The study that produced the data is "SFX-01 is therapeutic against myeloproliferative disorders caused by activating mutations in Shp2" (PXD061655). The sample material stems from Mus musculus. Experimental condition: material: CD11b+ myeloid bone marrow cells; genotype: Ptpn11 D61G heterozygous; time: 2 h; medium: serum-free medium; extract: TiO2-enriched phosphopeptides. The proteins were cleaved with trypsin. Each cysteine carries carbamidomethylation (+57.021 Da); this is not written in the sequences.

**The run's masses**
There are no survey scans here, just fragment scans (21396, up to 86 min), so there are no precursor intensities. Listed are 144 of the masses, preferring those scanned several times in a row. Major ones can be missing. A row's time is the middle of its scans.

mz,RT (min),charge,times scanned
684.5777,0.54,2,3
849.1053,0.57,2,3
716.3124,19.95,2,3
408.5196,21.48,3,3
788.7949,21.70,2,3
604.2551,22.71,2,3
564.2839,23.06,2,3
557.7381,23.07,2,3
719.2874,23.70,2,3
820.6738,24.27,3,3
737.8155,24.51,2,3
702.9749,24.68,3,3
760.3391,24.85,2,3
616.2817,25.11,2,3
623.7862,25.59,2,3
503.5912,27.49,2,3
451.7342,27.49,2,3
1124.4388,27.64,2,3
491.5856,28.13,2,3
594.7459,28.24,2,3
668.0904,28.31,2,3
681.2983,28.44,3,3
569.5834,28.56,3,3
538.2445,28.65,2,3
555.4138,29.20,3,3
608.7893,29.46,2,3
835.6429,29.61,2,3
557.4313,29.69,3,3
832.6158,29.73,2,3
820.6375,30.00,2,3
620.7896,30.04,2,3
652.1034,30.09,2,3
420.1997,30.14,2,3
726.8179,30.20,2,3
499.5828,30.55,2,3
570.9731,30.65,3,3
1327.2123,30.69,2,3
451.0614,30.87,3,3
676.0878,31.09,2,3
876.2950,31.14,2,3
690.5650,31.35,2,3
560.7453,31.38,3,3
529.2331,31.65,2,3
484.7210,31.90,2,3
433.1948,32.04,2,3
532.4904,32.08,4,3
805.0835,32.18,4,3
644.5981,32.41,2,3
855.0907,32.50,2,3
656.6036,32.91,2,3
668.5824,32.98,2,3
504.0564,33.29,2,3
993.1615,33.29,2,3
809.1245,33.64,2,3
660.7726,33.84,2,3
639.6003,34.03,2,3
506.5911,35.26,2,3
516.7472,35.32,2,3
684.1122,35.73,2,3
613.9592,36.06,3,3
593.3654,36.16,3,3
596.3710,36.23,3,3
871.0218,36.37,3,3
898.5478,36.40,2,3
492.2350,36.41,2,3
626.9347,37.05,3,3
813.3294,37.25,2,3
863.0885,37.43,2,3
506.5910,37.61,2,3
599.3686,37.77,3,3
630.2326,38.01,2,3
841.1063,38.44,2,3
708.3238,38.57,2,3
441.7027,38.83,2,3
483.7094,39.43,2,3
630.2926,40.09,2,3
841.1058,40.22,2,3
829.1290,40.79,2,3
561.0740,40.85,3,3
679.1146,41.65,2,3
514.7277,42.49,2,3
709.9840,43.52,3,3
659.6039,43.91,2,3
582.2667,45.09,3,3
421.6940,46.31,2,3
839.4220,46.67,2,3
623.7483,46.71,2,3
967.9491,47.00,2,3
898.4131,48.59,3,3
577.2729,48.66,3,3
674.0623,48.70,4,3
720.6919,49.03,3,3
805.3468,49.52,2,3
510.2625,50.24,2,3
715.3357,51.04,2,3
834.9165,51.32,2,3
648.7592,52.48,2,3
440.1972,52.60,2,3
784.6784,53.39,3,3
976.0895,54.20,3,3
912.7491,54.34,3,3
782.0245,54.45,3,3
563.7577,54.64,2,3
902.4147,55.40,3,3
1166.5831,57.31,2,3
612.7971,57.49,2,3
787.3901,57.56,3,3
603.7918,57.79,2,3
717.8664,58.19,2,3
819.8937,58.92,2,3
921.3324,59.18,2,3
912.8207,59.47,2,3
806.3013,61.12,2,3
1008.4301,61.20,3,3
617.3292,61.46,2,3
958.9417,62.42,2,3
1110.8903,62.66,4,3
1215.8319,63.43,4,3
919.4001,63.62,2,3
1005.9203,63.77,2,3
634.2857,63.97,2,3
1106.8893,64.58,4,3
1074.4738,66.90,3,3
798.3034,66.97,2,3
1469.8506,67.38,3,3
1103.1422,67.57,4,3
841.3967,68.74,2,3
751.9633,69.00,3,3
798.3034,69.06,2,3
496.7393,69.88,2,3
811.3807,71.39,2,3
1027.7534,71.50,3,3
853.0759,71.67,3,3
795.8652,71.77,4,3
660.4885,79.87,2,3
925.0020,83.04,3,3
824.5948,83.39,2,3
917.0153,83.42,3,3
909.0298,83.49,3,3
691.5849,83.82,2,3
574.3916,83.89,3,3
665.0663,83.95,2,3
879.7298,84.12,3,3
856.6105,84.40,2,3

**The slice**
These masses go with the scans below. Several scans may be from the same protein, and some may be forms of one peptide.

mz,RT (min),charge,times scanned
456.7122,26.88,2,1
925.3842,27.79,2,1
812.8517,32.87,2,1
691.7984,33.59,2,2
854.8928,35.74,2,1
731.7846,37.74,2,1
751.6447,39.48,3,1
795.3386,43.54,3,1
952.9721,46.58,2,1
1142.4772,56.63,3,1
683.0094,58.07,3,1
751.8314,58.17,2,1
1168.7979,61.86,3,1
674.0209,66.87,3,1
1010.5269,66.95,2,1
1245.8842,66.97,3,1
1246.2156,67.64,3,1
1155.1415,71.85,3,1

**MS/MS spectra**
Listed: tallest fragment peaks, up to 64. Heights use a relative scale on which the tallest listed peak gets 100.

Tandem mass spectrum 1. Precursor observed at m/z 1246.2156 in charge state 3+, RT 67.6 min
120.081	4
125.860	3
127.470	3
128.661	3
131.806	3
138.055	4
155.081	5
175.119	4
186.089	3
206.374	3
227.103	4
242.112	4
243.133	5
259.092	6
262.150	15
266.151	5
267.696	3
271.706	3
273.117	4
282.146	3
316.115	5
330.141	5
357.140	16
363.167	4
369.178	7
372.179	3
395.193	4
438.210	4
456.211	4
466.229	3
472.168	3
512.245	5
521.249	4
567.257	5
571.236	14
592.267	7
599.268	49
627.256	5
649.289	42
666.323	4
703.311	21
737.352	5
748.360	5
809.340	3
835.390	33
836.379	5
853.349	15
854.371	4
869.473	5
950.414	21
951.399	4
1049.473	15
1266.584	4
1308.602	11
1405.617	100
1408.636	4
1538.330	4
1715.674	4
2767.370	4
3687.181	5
Suggested sequence: LEEEGS[Phospho]PEPGPWEVASLGSQGIPGSDVDSVGGGSESR with an M+2 precursor (likely, 75%); else LEEEGSPEPGPWEVASLGS[Phospho]QGIPGSDVDSVGGGSESR with an M+2 precursor (unlikely, 5%); else LEEEGSPEPGPWEVAS[Phospho]LGSQGIPGSDVDSVGGGSESR with an M+2 precursor (unlikely, 5%); else another sequence or form (unlikely, 15%)
Positional isomers that this scan does not fully resolve.
Assignments for the first candidate:
120.081	4	unassigned
125.860	3	unassigned
127.470	3	unassigned
128.661	3	unassigned
131.806	3	unassigned
138.055	4	unassigned
155.081	5	internal-PG
175.119	4	y1
186.089	3	internal-QG
206.374	3	unassigned
227.103	4	internal-PE
242.112	4	internal-PGS
243.133	5	b2
259.092	6	internal-EE
262.150	15	y2
266.151	5	unassigned
267.696	3	unassigned
271.706	3	unassigned
273.117	4	internal-GSQ
282.146	3	unassigned
316.115	5	internal-EEG
330.141	5	internal-GSQG
357.140	16	internal-PGSD
363.167	4	unassigned
369.178	7	unassigned
372.179	3	b3
395.193	4	unassigned
438.210	4	internal-PGPW
456.211	4	internal-PGSDV
466.229	3	unassigned
472.168	3	unassigned
512.245	5	unassigned
521.249	4	unassigned
567.257	5	internal-PGPWE
571.236	14	internal-PGSDVD
592.267	7	y6
599.268	49	unassigned
627.256	5	b6-H3PO4
649.289	42	y7
666.323	4	internal-PGPWEV
703.311	21	y15^2
737.352	5	unassigned
748.360	5	y8
809.340	3	unassigned
835.390	33	y9
836.379	5	unassigned
853.349	15	b8-H3PO4
854.371	4	unassigned
869.473	5	unassigned
950.414	21	y10
951.399	4	unassigned
1049.473	15	unassigned
1266.584	4	unassigned
1308.602	11	unassigned
1405.617	100	y15
1408.636	4	unassigned
1538.330	4	unassigned
1715.674	4	unassigned
2767.370	4	unassigned
3687.181	5	unassigned

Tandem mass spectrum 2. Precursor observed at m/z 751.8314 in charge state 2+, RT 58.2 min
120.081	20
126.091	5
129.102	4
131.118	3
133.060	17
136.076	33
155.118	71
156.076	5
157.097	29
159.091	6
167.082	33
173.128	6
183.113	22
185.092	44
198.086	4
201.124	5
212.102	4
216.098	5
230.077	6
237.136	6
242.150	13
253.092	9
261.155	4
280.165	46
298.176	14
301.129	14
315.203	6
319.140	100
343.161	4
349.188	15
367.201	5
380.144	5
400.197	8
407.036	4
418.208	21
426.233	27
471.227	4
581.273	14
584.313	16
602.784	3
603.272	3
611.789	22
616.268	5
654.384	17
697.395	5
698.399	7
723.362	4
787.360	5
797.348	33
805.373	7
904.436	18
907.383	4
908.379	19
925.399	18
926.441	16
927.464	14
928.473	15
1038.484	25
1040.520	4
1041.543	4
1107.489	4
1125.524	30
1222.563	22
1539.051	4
Suggested sequence: S[Phospho]IPSLQSEYVHY (confident, 99%)
Assignments:
120.081	20	unassigned
126.091	5	unassigned
129.102	4	unassigned
131.118	3	unassigned
133.060	17	unassigned
136.076	33	immonium Y
155.118	71	unassigned
156.076	5	unassigned
157.097	29	internal-PS-CO
159.091	6	unassigned
167.082	33	internal-PS-H2O
173.128	6	internal-SL-CO
183.113	22	b2-H3PO4
185.092	44	internal-PS
198.086	4	internal-QS-H2O
201.124	5	internal-SL
212.102	4	unassigned
216.098	5	internal-QS
230.077	6	unassigned
237.136	6	internal-VH
242.150	13	internal-LQ
253.092	9	a2
261.155	4	unassigned
280.165	46	b3-H3PO4
298.176	14	internal-IPS
301.129	14	y2-H2O
315.203	6	unassigned
319.140	100	y2
343.161	4	unassigned
349.188	15	unassigned
367.201	5	b4-H3PO4
380.144	5	internal-SEY
400.197	8	y3-H2O
407.036	4	unassigned
418.208	21	y3
426.233	27	internal-PSLQ
471.227	4	unassigned
581.273	14	y4
584.313	16	unassigned
602.784	3	y10-H2O^2
603.272	3	y10-NH3^2
611.789	22	y10^2
616.268	5	unassigned
654.384	17	unassigned
697.395	5	unassigned
698.399	7	unassigned
723.362	4	unassigned
787.360	5	unassigned
797.348	33	y6
805.373	7	unassigned
904.436	18	unassigned
907.383	4	y7-H2O
908.379	19	y7-NH3
925.399	18	y7
926.441	16	unassigned
927.464	14	unassigned
928.473	15	unassigned
1038.484	25	y8
1040.520	4	unassigned
1041.543	4	unassigned
1107.489	4	y9-H2O
1125.524	30	y9
1222.563	22	y10
1539.051	4	unassigned

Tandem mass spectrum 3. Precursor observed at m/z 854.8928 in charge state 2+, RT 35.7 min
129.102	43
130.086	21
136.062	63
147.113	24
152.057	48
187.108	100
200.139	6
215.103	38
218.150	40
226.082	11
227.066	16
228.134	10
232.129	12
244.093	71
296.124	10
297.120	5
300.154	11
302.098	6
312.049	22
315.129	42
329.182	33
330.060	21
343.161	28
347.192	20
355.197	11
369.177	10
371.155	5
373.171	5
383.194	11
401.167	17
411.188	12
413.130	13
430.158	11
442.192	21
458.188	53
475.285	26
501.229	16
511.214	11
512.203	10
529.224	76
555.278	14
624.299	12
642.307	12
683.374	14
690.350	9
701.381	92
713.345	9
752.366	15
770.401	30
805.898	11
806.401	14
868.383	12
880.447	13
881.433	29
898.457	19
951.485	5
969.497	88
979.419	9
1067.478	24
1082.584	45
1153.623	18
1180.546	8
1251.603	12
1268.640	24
Suggested sequence: DVQDAIAQS[Phospho]PEKEAK (confident, 99%)
Assignments:
129.102	43	y1-H2O
130.086	21	y1-NH3
136.062	63	unassigned
147.113	24	y1
152.057	48	unassigned
187.108	100	a2
200.139	6	y2-H2O
215.103	38	b2
218.150	40	y2
226.082	11	unassigned
227.066	16	unassigned
228.134	10	internal-VQ
232.129	12	unassigned
244.093	71	internal-QD
296.124	10	unassigned
297.120	5	unassigned
300.154	11	internal-DAI
302.098	6	unassigned
312.049	22	unassigned
315.129	42	internal-QDA
329.182	33	y3-H2O
330.060	21	unassigned
343.161	28	b3
347.192	20	y3
355.197	11	internal-PEK
369.177	10	unassigned
371.155	5	unassigned
373.171	5	unassigned
383.194	11	unassigned
401.167	17	unassigned
411.188	12	unassigned
413.130	13	unassigned
430.158	11	unassigned
442.192	21	unassigned
458.188	53	b4
475.285	26	y4
501.229	16	a5
511.214	11	b5-H2O
512.203	10	b5-NH3
529.224	76	b5
555.278	14	internal-PEKEA
624.299	12	b6-H2O
642.307	12	b6
683.374	14	y6-H2O
690.350	9	unassigned
701.381	92	y6
713.345	9	b7
752.366	15	unassigned
770.401	30	y7-H3PO4
805.898	11	precursor-H3PO4^2
806.401	14	precursor-H3PO4^2 13C
868.383	12	y7
880.447	13	unassigned
881.433	29	unassigned
898.457	19	y8-H3PO4
951.485	5	unassigned
969.497	88	y9-H3PO4
979.419	9	y8-NH3
1067.478	24	y9
1082.584	45	y10-H3PO4
1153.623	18	y11-H3PO4
1180.546	8	unassigned
1251.603	12	y11
1268.640	24	y12-H3PO4

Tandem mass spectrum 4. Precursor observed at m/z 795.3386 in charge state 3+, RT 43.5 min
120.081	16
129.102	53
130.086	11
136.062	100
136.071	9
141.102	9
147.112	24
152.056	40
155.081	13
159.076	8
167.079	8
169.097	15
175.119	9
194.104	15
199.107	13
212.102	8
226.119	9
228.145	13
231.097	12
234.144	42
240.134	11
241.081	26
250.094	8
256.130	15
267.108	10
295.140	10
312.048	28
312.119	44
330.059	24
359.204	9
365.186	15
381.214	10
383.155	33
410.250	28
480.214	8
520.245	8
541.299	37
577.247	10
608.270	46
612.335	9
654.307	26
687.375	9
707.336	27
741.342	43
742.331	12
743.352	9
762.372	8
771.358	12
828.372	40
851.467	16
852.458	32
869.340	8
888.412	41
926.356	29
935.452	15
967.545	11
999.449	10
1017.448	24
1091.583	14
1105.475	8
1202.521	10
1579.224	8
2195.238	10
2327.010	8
Suggested sequence: RAS[Phospho]LSCGGGPGTGQEFSGSEFSK with an M+1 precursor (probable, 90%); else RASLS[Phospho]CGGGPGTGQEFSGSEFSK with an M+1 precursor (unlikely, 5%)
Positional isomers that this scan does not fully resolve.
Assignments for the first candidate:
120.081	16	immonium F
129.102	53	y1-H2O
130.086	11	y1-NH3
136.062	100	unassigned
136.071	9	unassigned
141.102	9	unassigned
147.112	24	y1
152.056	40	unassigned
155.081	13	unassigned
159.076	8	unassigned
167.079	8	unassigned
169.097	15	unassigned
175.119	9	unassigned
194.104	15	unassigned
199.107	13	unassigned
212.102	8	internal-GGP
226.119	9	unassigned
228.145	13	b2
231.097	12	unassigned
234.144	42	y2
240.134	11	unassigned
241.081	26	unassigned
250.094	8	unassigned
256.130	15	internal-PGT
267.108	10	unassigned
295.140	10	unassigned
312.048	28	unassigned
312.119	44	unassigned
330.059	24	unassigned
359.204	9	unassigned
365.186	15	unassigned
381.214	10	y3
383.155	33	unassigned
410.250	28	b4-H3PO4
480.214	8	unassigned
520.245	8	unassigned
541.299	37	unassigned
577.247	10	b5-H2O
608.270	46	unassigned
612.335	9	unassigned
654.307	26	y6
687.375	9	unassigned
707.336	27	unassigned
741.342	43	y7
742.331	12	unassigned
743.352	9	unassigned
762.372	8	unassigned
771.358	12	b8-H3PO4
828.372	40	b9-H3PO4
851.467	16	unassigned
852.458	32	unassigned
869.340	8	b8
888.412	41	y8
926.356	29	b9
935.452	15	unassigned
967.545	11	unassigned
999.449	10	y9-H2O
1017.448	24	y9
1091.583	14	unassigned
1105.475	8	unassigned
1202.521	10	y11
1579.224	8	unassigned
2195.238	10	unassigned
2327.010	8	unassigned

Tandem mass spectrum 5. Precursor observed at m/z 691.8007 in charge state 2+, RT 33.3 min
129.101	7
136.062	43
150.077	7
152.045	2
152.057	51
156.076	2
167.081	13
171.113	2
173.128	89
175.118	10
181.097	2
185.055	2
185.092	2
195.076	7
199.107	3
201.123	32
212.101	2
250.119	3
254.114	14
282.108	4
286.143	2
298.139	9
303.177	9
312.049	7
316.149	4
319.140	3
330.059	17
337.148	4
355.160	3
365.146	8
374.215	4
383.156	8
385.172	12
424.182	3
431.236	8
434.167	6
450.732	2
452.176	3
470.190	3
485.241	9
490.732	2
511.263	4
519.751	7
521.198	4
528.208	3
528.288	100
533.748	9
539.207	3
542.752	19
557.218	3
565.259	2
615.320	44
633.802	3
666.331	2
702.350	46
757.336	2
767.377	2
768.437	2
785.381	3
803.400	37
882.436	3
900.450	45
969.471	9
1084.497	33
Suggested sequence: SLDS[Phospho]PTSSPGAGAR (confident, 99%)
Assignments:
129.101	7	unassigned
136.062	43	unassigned
150.077	7	unassigned
152.045	2	unassigned
152.057	51	unassigned
156.076	2	unassigned
167.081	13	internal-SP-H2O
171.113	2	internal-PT-CO
173.128	89	a2
175.118	10	y1
181.097	2	internal-PT-H2O
185.055	2	unassigned
185.092	2	internal-SP
195.076	7	unassigned
199.107	3	internal-PT
201.123	32	b2
212.101	2	unassigned
250.119	3	unassigned
254.114	14	unassigned
282.108	4	unassigned
286.143	2	unassigned
298.139	9	b3-H2O
303.177	9	y3
312.049	7	unassigned
316.149	4	b3
319.140	3	unassigned
330.059	17	unassigned
337.148	4	unassigned
355.160	3	unassigned
365.146	8	unassigned
374.215	4	y4
383.156	8	unassigned
385.172	12	b4-H3PO4
424.182	3	unassigned
431.236	8	y5
434.167	6	unassigned
450.732	2	y10^2
452.176	3	unassigned
470.190	3	unassigned
485.241	9	y11-H3PO4^2
490.732	2	unassigned
511.263	4	y6-NH3
519.751	7	unassigned
521.198	4	unassigned
528.208	3	unassigned
528.288	100	y6
533.748	9	unassigned
539.207	3	unassigned
542.752	19	y12-H3PO4^2
557.218	3	unassigned
565.259	2	unassigned
615.320	44	y7
633.802	3	unassigned
666.331	2	unassigned
702.350	46	y8
757.336	2	b8-H3PO4
767.377	2	unassigned
768.437	2	unassigned
785.381	3	y9-H2O
803.400	37	y9
882.436	3	y10-H2O
900.450	45	y10
969.471	9	y11-H3PO4
1084.497	33	y12-H3PO4

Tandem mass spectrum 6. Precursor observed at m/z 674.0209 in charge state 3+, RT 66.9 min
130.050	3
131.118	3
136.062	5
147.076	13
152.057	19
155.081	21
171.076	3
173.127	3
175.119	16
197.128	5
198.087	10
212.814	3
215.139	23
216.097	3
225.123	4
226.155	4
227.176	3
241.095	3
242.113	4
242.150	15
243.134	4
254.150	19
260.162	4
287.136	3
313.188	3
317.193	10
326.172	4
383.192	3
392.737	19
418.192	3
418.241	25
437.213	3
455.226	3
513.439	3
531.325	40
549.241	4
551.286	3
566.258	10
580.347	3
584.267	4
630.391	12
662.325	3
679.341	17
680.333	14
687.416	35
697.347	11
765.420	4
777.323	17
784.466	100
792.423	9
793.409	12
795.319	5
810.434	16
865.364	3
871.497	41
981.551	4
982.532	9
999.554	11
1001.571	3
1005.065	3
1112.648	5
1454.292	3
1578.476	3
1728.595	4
Suggested sequence: ELT[Phospho]GSNLLLQSPGVLTAAR (probable, 90%); else ELTGS[Phospho]NLLLQSPGVLTAAR (unlikely, 5%)
Positional isomers that this scan does not fully resolve.
Assignments for the first candidate:
130.050	3	unassigned
131.118	3	unassigned
136.062	5	unassigned
147.076	13	unassigned
152.057	19	unassigned
155.081	21	internal-PG
171.076	3	unassigned
173.127	3	unassigned
175.119	16	y1
197.128	5	unassigned
198.087	10	internal-QS-H2O
212.814	3	unassigned
215.139	23	a2
216.097	3	internal-QS
225.123	4	b2-H2O
226.155	4	unassigned
227.176	3	internal-LL
241.095	3	unassigned
242.113	4	internal-SPG
242.150	15	internal-LQ
243.134	4	b2
254.150	19	internal-PGV
260.162	4	unassigned
287.136	3	unassigned
313.188	3	unassigned
317.193	10	y3
326.172	4	b3-H3PO4
383.192	3	b4-H3PO4
392.737	19	y8^2
418.192	3	unassigned
418.241	25	y4
437.213	3	unassigned
455.226	3	unassigned
513.439	3	unassigned
531.325	40	y5
549.241	4	unassigned
551.286	3	unassigned
566.258	10	unassigned
580.347	3	unassigned
584.267	4	b6-H3PO4
630.391	12	y6
662.325	3	unassigned
679.341	17	unassigned
680.333	14	unassigned
687.416	35	y7
697.347	11	b7-H3PO4
765.420	4	unassigned
777.323	17	b7-H2O
784.466	100	y8
792.423	9	unassigned
793.409	12	unassigned
795.319	5	unassigned
810.434	16	b8-H3PO4
865.364	3	unassigned
871.497	41	y9
981.551	4	y10-H2O
982.532	9	y10-NH3
999.554	11	y10
1001.571	3	unassigned
1005.065	3	unassigned
1112.648	5	y11
1454.292	3	unassigned
1578.476	3	unassigned
1728.595	4	unassigned

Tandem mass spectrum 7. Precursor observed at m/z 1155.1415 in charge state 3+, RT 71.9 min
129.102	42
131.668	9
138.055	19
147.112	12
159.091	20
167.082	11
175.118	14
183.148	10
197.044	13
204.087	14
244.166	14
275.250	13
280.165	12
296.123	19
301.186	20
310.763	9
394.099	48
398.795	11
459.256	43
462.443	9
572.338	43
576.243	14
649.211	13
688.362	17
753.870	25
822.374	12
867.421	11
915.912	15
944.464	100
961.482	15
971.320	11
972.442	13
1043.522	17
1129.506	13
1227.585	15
Suggested sequence: DCTGCQQEEVDVLPES[Phospho]PLS[Phospho]DVGAEDIGTGPK with an M+1 precursor (probable, 90%)
Assignments:
129.102	42	y1-H2O
131.668	9	unassigned
138.055	19	unassigned
147.112	12	y1
159.091	20	unassigned
167.082	11	unassigned
175.118	14	unassigned
183.148	10	unassigned
197.044	13	unassigned
204.087	14	unassigned
244.166	14	y2
275.250	13	unassigned
280.165	12	unassigned
296.123	19	unassigned
301.186	20	y3
310.763	9	unassigned
394.099	48	internal-PES[Phospho]
398.795	11	unassigned
459.256	43	y5
462.443	9	unassigned
572.338	43	y6
576.243	14	unassigned
649.211	13	unassigned
688.362	17	unassigned
753.870	25	unassigned
822.374	12	unassigned
867.421	11	unassigned
915.912	15	y18-H3PO4^2
944.464	100	y10
961.482	15	unassigned
971.320	11	unassigned
972.442	13	y19-H3PO4^2
1043.522	17	y11
1129.506	13	unassigned
1227.585	15	y13-H3PO4

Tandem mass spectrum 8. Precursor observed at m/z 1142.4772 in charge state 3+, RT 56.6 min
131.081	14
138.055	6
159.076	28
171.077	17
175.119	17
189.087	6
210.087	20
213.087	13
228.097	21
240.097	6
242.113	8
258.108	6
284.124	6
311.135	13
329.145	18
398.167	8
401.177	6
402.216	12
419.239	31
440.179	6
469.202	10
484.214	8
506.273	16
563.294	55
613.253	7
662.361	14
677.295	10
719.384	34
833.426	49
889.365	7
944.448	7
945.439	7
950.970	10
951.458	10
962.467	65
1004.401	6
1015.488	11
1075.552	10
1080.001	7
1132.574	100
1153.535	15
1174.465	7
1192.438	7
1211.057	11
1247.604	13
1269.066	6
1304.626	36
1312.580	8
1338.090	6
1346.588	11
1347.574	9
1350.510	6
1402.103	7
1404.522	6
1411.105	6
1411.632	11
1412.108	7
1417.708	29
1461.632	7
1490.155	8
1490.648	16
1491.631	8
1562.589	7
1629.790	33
Suggested sequence: ASSTGTES[Phospho]SDDFEERDPDLGDGIENGVGSPFR with an M+2 precursor (possible, 50%); else ASSTGTESS[Phospho]DDFEERDPDLGDGIENGVGSPFR with an M+2 precursor (possible, 45%)
Positional isomers that this scan does not fully resolve.
Assignments for the first candidate:
131.081	14	a2
138.055	6	unassigned
159.076	28	b2
171.077	17	internal-ST-H2O
175.119	17	y1
189.087	6	internal-ST
210.087	20	unassigned
213.087	13	internal-DP
228.097	21	b3-H2O
240.097	6	unassigned
242.113	8	internal-GSP
258.108	6	unassigned
284.124	6	unassigned
311.135	13	unassigned
329.145	18	b4-H2O
398.167	8	unassigned
401.177	6	internal-ERD
402.216	12	y3-NH3
419.239	31	y3
440.179	6	unassigned
469.202	10	unassigned
484.214	8	internal-RDPD
506.273	16	y4
563.294	55	y5
613.253	7	unassigned
662.361	14	y6
677.295	10	unassigned
719.384	34	y7
833.426	49	y8
889.365	7	unassigned
944.448	7	unassigned
945.439	7	y9-NH3
950.970	10	y18^2
951.458	10	unassigned
962.467	65	y9
1004.401	6	unassigned
1015.488	11	y19^2
1075.552	10	y10
1080.001	7	y20^2
1132.574	100	y11
1153.535	15	y21^2
1174.465	7	unassigned
1192.438	7	unassigned
1211.057	11	y22^2
1247.604	13	y12
1269.066	6	unassigned
1304.626	36	y13
1312.580	8	unassigned
1338.090	6	unassigned
1346.588	11	y25-H3PO4^2
1347.574	9	unassigned
1350.510	6	unassigned
1402.103	7	unassigned
1404.522	6	unassigned
1411.105	6	y26-H3PO4^2
1411.632	11	unassigned
1412.108	7	unassigned
1417.708	29	y14
1461.632	7	y27-H3PO4^2
1490.155	8	y28-H3PO4^2
1490.648	16	y28-H3PO4^2 13C
1491.631	8	unassigned
1562.589	7	unassigned
1629.790	33	y16

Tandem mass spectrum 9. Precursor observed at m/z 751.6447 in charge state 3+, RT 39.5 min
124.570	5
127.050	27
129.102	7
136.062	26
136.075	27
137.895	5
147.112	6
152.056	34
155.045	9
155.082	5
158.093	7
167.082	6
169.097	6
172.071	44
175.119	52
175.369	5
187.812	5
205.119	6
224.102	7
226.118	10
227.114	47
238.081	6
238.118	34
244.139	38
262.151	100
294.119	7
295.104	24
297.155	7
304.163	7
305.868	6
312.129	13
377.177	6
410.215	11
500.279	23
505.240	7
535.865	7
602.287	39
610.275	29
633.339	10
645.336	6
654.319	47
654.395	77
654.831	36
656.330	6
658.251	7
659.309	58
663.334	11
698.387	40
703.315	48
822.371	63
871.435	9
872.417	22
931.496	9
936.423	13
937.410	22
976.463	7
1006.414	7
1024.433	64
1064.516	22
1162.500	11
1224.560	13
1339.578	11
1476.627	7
Suggested sequence: GNAS[Phospho]PGAAAHDSISDYGPQDSR (confident, 99%)
Assignments:
124.570	5	unassigned
127.050	27	unassigned
129.102	7	unassigned
136.062	26	unassigned
136.075	27	immonium Y
137.895	5	unassigned
147.112	6	unassigned
152.056	34	unassigned
155.045	9	b2-NH3
155.082	5	internal-PG
158.093	7	y1-NH3
167.082	6	unassigned
169.097	6	unassigned
172.071	44	b2
175.119	52	y1
175.369	5	unassigned
187.812	5	unassigned
205.119	6	unassigned
224.102	7	unassigned
226.118	10	internal-PQ
227.114	47	unassigned
238.081	6	unassigned
238.118	34	unassigned
244.139	38	y2-H2O
262.151	100	y2
294.119	7	unassigned
295.104	24	unassigned
297.155	7	internal-PGAA
304.163	7	unassigned
305.868	6	unassigned
312.129	13	b4-H3PO4
377.177	6	y3
410.215	11	unassigned
500.279	23	unassigned
505.240	7	y4
535.865	7	unassigned
602.287	39	y5
610.275	29	unassigned
633.339	10	unassigned
645.336	6	unassigned
654.319	47	unassigned
654.395	77	unassigned
654.831	36	unassigned
656.330	6	unassigned
658.251	7	unassigned
659.309	58	y6
663.334	11	unassigned
698.387	40	unassigned
703.315	48	unassigned
822.371	63	y7
871.435	9	unassigned
872.417	22	unassigned
931.496	9	unassigned
936.423	13	unassigned
937.410	22	y8
976.463	7	unassigned
1006.414	7	y9-H2O
1024.433	64	y9
1064.516	22	unassigned
1162.500	11	unassigned
1224.560	13	y11
1339.578	11	y12
1476.627	7	y13

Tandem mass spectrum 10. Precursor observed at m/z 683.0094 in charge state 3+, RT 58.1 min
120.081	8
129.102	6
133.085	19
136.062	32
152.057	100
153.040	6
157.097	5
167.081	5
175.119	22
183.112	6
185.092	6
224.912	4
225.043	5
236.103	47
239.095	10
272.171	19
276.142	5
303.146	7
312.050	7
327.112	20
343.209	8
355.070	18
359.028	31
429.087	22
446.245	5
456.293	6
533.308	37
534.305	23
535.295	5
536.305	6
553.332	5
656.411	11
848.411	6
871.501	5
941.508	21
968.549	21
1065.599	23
Suggested sequence: DSIS[Phospho]PTTVTPPSQSLLAPR (likely, 65%); else DS[Phospho]ISPTTVTPPSQSLLAPR (unlikely, 10%); else another sequence or form (unlikely, 25%)
Positional isomers that this scan does not fully resolve.
Assignments for the first candidate:
120.081	8	unassigned
129.102	6	unassigned
133.085	19	unassigned
136.062	32	unassigned
152.057	100	unassigned
153.040	6	unassigned
157.097	5	unassigned
167.081	5	unassigned
175.119	22	y1
183.112	6	unassigned
185.092	6	unassigned
224.912	4	unassigned
225.043	5	unassigned
236.103	47	unassigned
239.095	10	unassigned
272.171	19	y2
276.142	5	unassigned
303.146	7	unassigned
312.050	7	unassigned
327.112	20	unassigned
343.209	8	y3
355.070	18	unassigned
359.028	31	unassigned
429.087	22	unassigned
446.245	5	unassigned
456.293	6	y4
533.308	37	y10^2
534.305	23	unassigned
535.295	5	unassigned
536.305	6	unassigned
553.332	5	unassigned
656.411	11	y6
848.411	6	unassigned
871.501	5	y8
941.508	21	unassigned
968.549	21	y9
1065.599	23	y10

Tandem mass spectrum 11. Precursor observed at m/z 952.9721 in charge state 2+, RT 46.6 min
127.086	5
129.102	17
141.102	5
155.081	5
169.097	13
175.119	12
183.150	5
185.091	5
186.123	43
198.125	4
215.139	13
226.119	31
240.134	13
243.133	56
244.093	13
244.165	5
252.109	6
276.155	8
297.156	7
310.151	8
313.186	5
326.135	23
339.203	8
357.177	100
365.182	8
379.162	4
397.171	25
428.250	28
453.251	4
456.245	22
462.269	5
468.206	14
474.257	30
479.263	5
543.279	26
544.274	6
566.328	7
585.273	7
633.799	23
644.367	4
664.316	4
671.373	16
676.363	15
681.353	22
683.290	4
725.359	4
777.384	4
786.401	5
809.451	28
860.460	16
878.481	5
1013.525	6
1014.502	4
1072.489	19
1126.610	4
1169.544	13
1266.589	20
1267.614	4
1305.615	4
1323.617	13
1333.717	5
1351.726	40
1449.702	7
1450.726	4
Suggested sequence: LENVPQLNLDKS[Phospho]PTEK (confident, 99%)
Assignments:
127.086	5	unassigned
129.102	17	y1-H2O
141.102	5	unassigned
155.081	5	unassigned
169.097	13	unassigned
175.119	12	unassigned
183.150	5	unassigned
185.091	5	unassigned
186.123	43	unassigned
198.125	4	internal-PQ-CO
215.139	13	a2
226.119	31	internal-PQ
240.134	13	unassigned
243.133	56	b2
244.093	13	internal-EN
244.165	5	unassigned
252.109	6	unassigned
276.155	8	y2
297.156	7	unassigned
310.151	8	unassigned
313.186	5	unassigned
326.135	23	unassigned
339.203	8	internal-PQL
357.177	100	b3
365.182	8	unassigned
379.162	4	unassigned
397.171	25	unassigned
428.250	28	a4
453.251	4	unassigned
456.245	22	b4
462.269	5	unassigned
468.206	14	unassigned
474.257	30	y4
479.263	5	unassigned
543.279	26	y5-H3PO4
544.274	6	unassigned
566.328	7	internal-PQLNL
585.273	7	unassigned
633.799	23	unassigned
644.367	4	unassigned
664.316	4	unassigned
671.373	16	y6-H3PO4
676.363	15	y12-H3PO4^2
681.353	22	b6
683.290	4	unassigned
725.359	4	y12^2
777.384	4	unassigned
786.401	5	y7-H3PO4
809.451	28	unassigned
860.460	16	unassigned
878.481	5	unassigned
1013.525	6	y9-H3PO4
1014.502	4	unassigned
1072.489	19	unassigned
1126.610	4	y10-H3PO4
1169.544	13	unassigned
1266.589	20	unassigned
1267.614	4	unassigned
1305.615	4	unassigned
1323.617	13	unassigned
1333.717	5	b12-H3PO4
1351.726	40	y12-H3PO4
1449.702	7	y12
1450.726	4	unassigned

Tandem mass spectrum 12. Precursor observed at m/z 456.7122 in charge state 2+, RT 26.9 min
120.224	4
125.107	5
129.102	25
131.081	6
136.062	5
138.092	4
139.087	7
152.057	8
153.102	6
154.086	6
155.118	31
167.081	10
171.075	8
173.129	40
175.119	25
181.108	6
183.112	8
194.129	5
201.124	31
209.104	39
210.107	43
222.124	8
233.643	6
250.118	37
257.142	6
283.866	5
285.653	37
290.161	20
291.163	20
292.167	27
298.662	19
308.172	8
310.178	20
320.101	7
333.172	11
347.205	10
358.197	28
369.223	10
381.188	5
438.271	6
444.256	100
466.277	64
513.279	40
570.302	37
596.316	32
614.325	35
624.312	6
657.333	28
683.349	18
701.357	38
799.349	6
Suggested sequence: LSTS[Phospho]PATR (confident, 99%)
Assignments:
120.224	4	unassigned
125.107	5	unassigned
129.102	25	unassigned
131.081	6	unassigned
136.062	5	unassigned
138.092	4	unassigned
139.087	7	unassigned
152.057	8	unassigned
153.102	6	unassigned
154.086	6	unassigned
155.118	31	unassigned
167.081	10	unassigned
171.075	8	unassigned
173.129	40	a2
175.119	25	y1
181.108	6	unassigned
183.112	8	b2-H2O
194.129	5	unassigned
201.124	31	b2
209.104	39	unassigned
210.107	43	unassigned
222.124	8	unassigned
233.643	6	unassigned
250.118	37	unassigned
257.142	6	y5-H3PO4^2
283.866	5	unassigned
285.653	37	unassigned
290.161	20	unassigned
291.163	20	unassigned
292.167	27	unassigned
298.662	19	unassigned
308.172	8	unassigned
310.178	20	unassigned
320.101	7	unassigned
333.172	11	unassigned
347.205	10	y3
358.197	28	unassigned
369.223	10	unassigned
381.188	5	unassigned
438.271	6	unassigned
444.256	100	y4
466.277	64	unassigned
513.279	40	y5-H3PO4
570.302	37	unassigned
596.316	32	unassigned
614.325	35	y6-H3PO4
624.312	6	unassigned
657.333	28	unassigned
683.349	18	unassigned
701.357	38	y7-H3PO4
799.349	6	unassigned

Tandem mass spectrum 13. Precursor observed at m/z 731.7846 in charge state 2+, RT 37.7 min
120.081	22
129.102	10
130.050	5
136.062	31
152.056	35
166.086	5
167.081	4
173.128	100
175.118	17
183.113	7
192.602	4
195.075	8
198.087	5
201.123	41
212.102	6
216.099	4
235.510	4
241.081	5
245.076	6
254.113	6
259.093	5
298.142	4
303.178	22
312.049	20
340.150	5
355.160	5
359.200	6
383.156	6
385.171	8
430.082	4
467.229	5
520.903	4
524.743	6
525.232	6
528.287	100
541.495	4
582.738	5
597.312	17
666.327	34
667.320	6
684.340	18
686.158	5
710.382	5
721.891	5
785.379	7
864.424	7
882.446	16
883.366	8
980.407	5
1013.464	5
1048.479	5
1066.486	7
Compared with scan 5, this peptide measures about 79.97 Da heavier. The peaks in common include scan 5's b2, y1, y3 and y6. Moved by the same mass: that scan's y9 to 883.366.
Suggested sequence: SLDS[Phospho]PTSS[Phospho]PGAGAR (probable, 95%)
Assignments:
120.081	22	unassigned
129.102	10	unassigned
130.050	5	unassigned
136.062	31	unassigned
152.056	35	unassigned
166.086	5	unassigned
167.081	4	unassigned
173.128	100	a2
175.118	17	y1
183.113	7	b2-H2O
192.602	4	unassigned
195.075	8	unassigned
198.087	5	unassigned
201.123	41	b2
212.102	6	unassigned
216.099	4	unassigned
235.510	4	unassigned
241.081	5	unassigned
245.076	6	unassigned
254.113	6	unassigned
259.093	5	unassigned
298.142	4	b3-H2O
303.178	22	y3
312.049	20	unassigned
340.150	5	unassigned
355.160	5	unassigned
359.200	6	unassigned
383.156	6	unassigned
385.171	8	b4-H3PO4
430.082	4	unassigned
467.229	5	unassigned
520.903	4	unassigned
524.743	6	unassigned
525.232	6	unassigned
528.287	100	y6
541.495	4	unassigned
582.738	5	y12-H3PO4^2
597.312	17	y7-H3PO4
666.327	34	unassigned
667.320	6	unassigned
684.340	18	y8-H3PO4
686.158	5	unassigned
710.382	5	unassigned
721.891	5	unassigned
785.379	7	unassigned
864.424	7	unassigned
882.446	16	y10-H3PO4
883.366	8	y9
980.407	5	unassigned
1013.464	5	unassigned
1048.479	5	unassigned
1066.486	7	unassigned

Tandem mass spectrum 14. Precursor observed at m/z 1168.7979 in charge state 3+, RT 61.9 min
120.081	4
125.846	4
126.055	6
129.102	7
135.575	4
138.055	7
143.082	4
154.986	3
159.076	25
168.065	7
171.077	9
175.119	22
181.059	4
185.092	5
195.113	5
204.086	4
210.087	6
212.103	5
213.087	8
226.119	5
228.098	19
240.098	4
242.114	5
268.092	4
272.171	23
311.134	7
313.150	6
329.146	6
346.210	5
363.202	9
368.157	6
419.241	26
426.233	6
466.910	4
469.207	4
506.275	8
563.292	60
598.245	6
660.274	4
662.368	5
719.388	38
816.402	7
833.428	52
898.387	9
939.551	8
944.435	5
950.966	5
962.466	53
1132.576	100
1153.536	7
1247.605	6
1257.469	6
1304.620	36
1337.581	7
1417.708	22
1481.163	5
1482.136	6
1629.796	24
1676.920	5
Suggested sequence: ASSTGTES[Phospho]S[Phospho]DDFEERDPDLGDGIENGVGSPFR with an M+1 precursor (unlikely, 20%); else ASS[Phospho]TGTESS[Phospho]DDFEERDPDLGDGIENGVGSPFR with an M+1 precursor (unlikely, 20%); else ASS[Phospho]TGTES[Phospho]SDDFEERDPDLGDGIENGVGSPFR with an M+1 precursor (unlikely, 20%); else ASSTGT[Phospho]ESS[Phospho]DDFEERDPDLGDGIENGVGSPFR with an M+1 precursor (unlikely, 10%); else another sequence or form (unlikely, 30%)
Positional isomers that this scan does not fully resolve.
Assignments for the first candidate:
120.081	4	immonium F
125.846	4	unassigned
126.055	6	unassigned
129.102	7	unassigned
135.575	4	unassigned
138.055	7	unassigned
143.082	4	unassigned
154.986	3	unassigned
159.076	25	b2
168.065	7	unassigned
171.077	9	unassigned
175.119	22	y1
181.059	4	unassigned
185.092	5	internal-SP
195.113	5	unassigned
204.086	4	unassigned
210.087	6	unassigned
212.103	5	unassigned
213.087	8	internal-DP
226.119	5	unassigned
228.098	19	b3-H2O
240.098	4	unassigned
242.114	5	internal-GSP
268.092	4	unassigned
272.171	23	unassigned
311.134	7	unassigned
313.150	6	unassigned
329.146	6	b4-H2O
346.210	5	unassigned
363.202	9	unassigned
368.157	6	unassigned
419.241	26	y3
426.233	6	unassigned
466.910	4	unassigned
469.207	4	unassigned
506.275	8	y4
563.292	60	y5
598.245	6	unassigned
660.274	4	unassigned
662.368	5	y6
719.388	38	y7
816.402	7	y8-NH3
833.428	52	y8
898.387	9	unassigned
939.551	8	unassigned
944.435	5	unassigned
950.966	5	y18^2
962.466	53	y9
1132.576	100	y11
1153.536	7	y21^2
1247.605	6	y12
1257.469	6	unassigned
1304.620	36	y13
1337.581	7	unassigned
1417.708	22	y14
1481.163	5	unassigned
1482.136	6	unassigned
1629.796	24	y16
1676.920	5	unassigned

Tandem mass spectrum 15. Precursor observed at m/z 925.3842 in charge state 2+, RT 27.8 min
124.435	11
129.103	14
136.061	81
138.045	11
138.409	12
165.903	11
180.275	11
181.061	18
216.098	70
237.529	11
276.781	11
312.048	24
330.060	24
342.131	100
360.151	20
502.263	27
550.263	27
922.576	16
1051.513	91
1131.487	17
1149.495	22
Suggested sequence: SQGSPEDPPSQAS[Phospho]PGSNK (possible, 55%); else another sequence or form (possible, 45%)
Assignments:
124.435	11	unassigned
129.103	14	y1-H2O
136.061	81	unassigned
138.045	11	unassigned
138.409	12	unassigned
165.903	11	unassigned
180.275	11	unassigned
181.061	18	unassigned
216.098	70	b2
237.529	11	unassigned
276.781	11	unassigned
312.048	24	unassigned
330.060	24	unassigned
342.131	100	internal-PED
360.151	20	b4
502.263	27	y5
550.263	27	unassigned
922.576	16	unassigned
1051.513	91	y11-H3PO4
1131.487	17	y11-H2O
1149.495	22	y11

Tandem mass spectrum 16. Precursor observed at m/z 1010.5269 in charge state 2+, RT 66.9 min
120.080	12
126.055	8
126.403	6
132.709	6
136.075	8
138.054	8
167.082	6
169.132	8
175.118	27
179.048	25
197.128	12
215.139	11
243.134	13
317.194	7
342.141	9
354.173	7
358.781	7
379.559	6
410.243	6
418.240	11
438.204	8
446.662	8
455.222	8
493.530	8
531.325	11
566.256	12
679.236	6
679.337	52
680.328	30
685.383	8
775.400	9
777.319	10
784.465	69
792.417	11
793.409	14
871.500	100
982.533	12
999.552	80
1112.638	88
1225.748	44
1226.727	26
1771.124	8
The same neutral mass as scan 6, at another charge and at about the same time. A modification may sit on another residue here, which would move the fragments between the two sites. The peaks in common include that scan's y1, y3, y4, y5, y8, y9, y10 and y11.
Suggested sequence: ELTGS[Phospho]NLLLQSPGVLTAAR (likely, 70%); else ELT[Phospho]GSNLLLQSPGVLTAAR (unlikely, 25%)
Positional isomers that this scan does not fully resolve.
Assignments for the first candidate:
120.080	12	unassigned
126.055	8	unassigned
126.403	6	unassigned
132.709	6	unassigned
136.075	8	unassigned
138.054	8	unassigned
167.082	6	unassigned
169.132	8	unassigned
175.118	27	y1
179.048	25	unassigned
197.128	12	unassigned
215.139	11	a2
243.134	13	b2
317.194	7	y3
342.141	9	unassigned
354.173	7	unassigned
358.781	7	unassigned
379.559	6	unassigned
410.243	6	unassigned
418.240	11	y4
438.204	8	unassigned
446.662	8	unassigned
455.222	8	unassigned
493.530	8	unassigned
531.325	11	y5
566.256	12	unassigned
679.236	6	unassigned
679.337	52	unassigned
680.328	30	unassigned
685.383	8	unassigned
775.400	9	unassigned
777.319	10	b7-H2O
784.465	69	y8
792.417	11	unassigned
793.409	14	unassigned
871.500	100	y9
982.533	12	y10-NH3
999.552	80	y10
1112.638	88	y11
1225.748	44	unassigned
1226.727	26	unassigned
1771.124	8	unassigned

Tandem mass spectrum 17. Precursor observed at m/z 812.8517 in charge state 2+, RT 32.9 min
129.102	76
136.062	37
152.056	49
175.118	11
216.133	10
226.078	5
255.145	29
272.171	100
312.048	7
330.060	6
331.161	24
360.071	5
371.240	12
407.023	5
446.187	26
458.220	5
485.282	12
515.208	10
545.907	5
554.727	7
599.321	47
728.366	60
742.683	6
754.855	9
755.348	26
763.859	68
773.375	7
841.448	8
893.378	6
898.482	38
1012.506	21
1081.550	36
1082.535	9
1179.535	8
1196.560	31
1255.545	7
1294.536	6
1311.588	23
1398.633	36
Suggested sequence: KSDDS[Phospho]NGIENNVPR (confident, 99%)
Assignments:
129.102	76	unassigned
136.062	37	unassigned
152.056	49	unassigned
175.118	11	y1
216.133	10	b2
226.078	5	unassigned
255.145	29	y2-NH3
272.171	100	y2
312.048	7	unassigned
330.060	6	unassigned
331.161	24	b3
360.071	5	unassigned
371.240	12	y3
407.023	5	unassigned
446.187	26	b4
458.220	5	unassigned
485.282	12	y4
515.208	10	b5-H3PO4
545.907	5	unassigned
554.727	7	unassigned
599.321	47	y5
728.366	60	y6
742.683	6	unassigned
754.855	9	unassigned
755.348	26	unassigned
763.859	68	precursor-H3PO4^2
773.375	7	unassigned
841.448	8	y7
893.378	6	unassigned
898.482	38	y8
1012.506	21	y9
1081.550	36	y10-H3PO4
1082.535	9	unassigned
1179.535	8	unassigned
1196.560	31	y11-H3PO4
1255.545	7	b12-H3PO4
1294.536	6	y11
1311.588	23	y12-H3PO4
1398.633	36	y13-H3PO4

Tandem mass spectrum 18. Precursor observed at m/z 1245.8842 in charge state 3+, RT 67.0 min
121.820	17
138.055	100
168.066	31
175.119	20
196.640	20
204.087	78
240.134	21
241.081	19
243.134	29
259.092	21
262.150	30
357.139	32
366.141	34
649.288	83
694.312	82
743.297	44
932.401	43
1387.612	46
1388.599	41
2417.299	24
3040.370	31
Suggested sequence: LEEEGSPEPGPWEVASLGSQGIPGSDVDS[Phospho]VGGGSESR with an M+1 precursor (possible, 60%); else another sequence or form (possible, 40%)
Assignments:
121.820	17	unassigned
138.055	100	unassigned
168.066	31	unassigned
175.119	20	y1
196.640	20	unassigned
204.087	78	unassigned
240.134	21	unassigned
241.081	19	internal-EE-H2O
243.134	29	b2
259.092	21	internal-EE
262.150	30	y2
357.139	32	internal-PGSD
366.141	34	unassigned
649.288	83	y7
694.312	82	y15-H3PO4^2
743.297	44	y15^2
932.401	43	y10-H3PO4
1387.612	46	y15-H3PO4
1388.599	41	unassigned
2417.299	24	unassigned
3040.370	31	unassigned

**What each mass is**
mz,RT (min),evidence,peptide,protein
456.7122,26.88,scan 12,LSTS[Phospho]PATR,Tcf20
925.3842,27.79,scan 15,SQGSPEDPPSQAS[Phospho]PGSNK (uncertain),"Gmip, if the peptide is right"
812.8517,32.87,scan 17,KSDDS[Phospho]NGIENNVPR,Emb
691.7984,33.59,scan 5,SLDS[Phospho]PTSSPGAGAR,Gmip
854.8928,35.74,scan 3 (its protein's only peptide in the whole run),DVQDAIAQS[Phospho]PEKEAK,Sltm (rests on one peptide)
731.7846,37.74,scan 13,SLDS[Phospho]PTSS[Phospho]PGAGAR,Gmip
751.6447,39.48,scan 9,GNAS[Phospho]PGAAAHDSISDYGPQDSR,Tcf20
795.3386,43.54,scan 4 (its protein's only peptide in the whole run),RAS[Phospho]LSCGGGPGTGQEFSGSEFSK with an M+1 precursor (site uncertain),Hbp1 (rests on one peptide)
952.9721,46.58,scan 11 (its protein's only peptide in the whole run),LENVPQLNLDKS[Phospho]PTEK,Parg (rests on one peptide)
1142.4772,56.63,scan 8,ASSTGTES[Phospho]SDDFEERDPDLGDGIENGVGSPFR with an M+2 precursor (site uncertain),Gmip
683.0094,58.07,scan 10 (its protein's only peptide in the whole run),DSIS[Phospho]PTTVTPPSQSLLAPR (uncertain),"Tet2, if the peptide is right (rests on one peptide)"
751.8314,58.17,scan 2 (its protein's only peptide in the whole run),S[Phospho]IPSLQSEYVHY,Cdc14a (rests on one peptide)
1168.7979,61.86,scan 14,ASSTGTES[Phospho]S[Phospho]DDFEERDPDLGDGIENGVGSPFR with an M+1 precursor (only a guess),"Gmip, if the peptide is right"
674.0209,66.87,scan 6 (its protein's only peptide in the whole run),ELT[Phospho]GSNLLLQSPGVLTAAR (site uncertain),Evi2a (rests on one peptide)
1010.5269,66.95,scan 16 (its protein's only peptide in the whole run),ELTGS[Phospho]NLLLQSPGVLTAAR (site uncertain),Evi2a (rests on one peptide)
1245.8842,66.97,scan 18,LEEEGSPEPGPWEVASLGSQGIPGSDVDS[Phospho]VGGGSESR with an M+1 precursor (uncertain),"Gmip, if the peptide is right"
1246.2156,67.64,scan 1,LEEEGS[Phospho]PEPGPWEVASLGSQGIPGSDVDSVGGGSESR with an M+2 precursor (site uncertain),Gmip
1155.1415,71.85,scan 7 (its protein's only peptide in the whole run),DCTGCQQEEVDVLPES[Phospho]PLS[Phospho]DVGAEDIGTGPK with an M+1 precursor,Parg (rests on one peptide)

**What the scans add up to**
- Scans 1, 5, 8 and 13: 3 peptides of GEM-interacting protein (Gmip, Q6PGG2). These scans cover residues 396-446 and 451-482 of its 971 residues. Scans 14, 15 and 18 may belong here too.
- Scans 7 and 11: 2 peptides of Poly(ADP-ribose) glycohydrolase (Parg, O88622). These scans cover residues 124-139 and 241-271 of its 969 residues.
- Scans 9 and 12: 2 peptides of Transcription factor 20 (Tcf20, Q9EPQ8). These scans cover residues 600-607 and 991-1012 of its 1987 residues.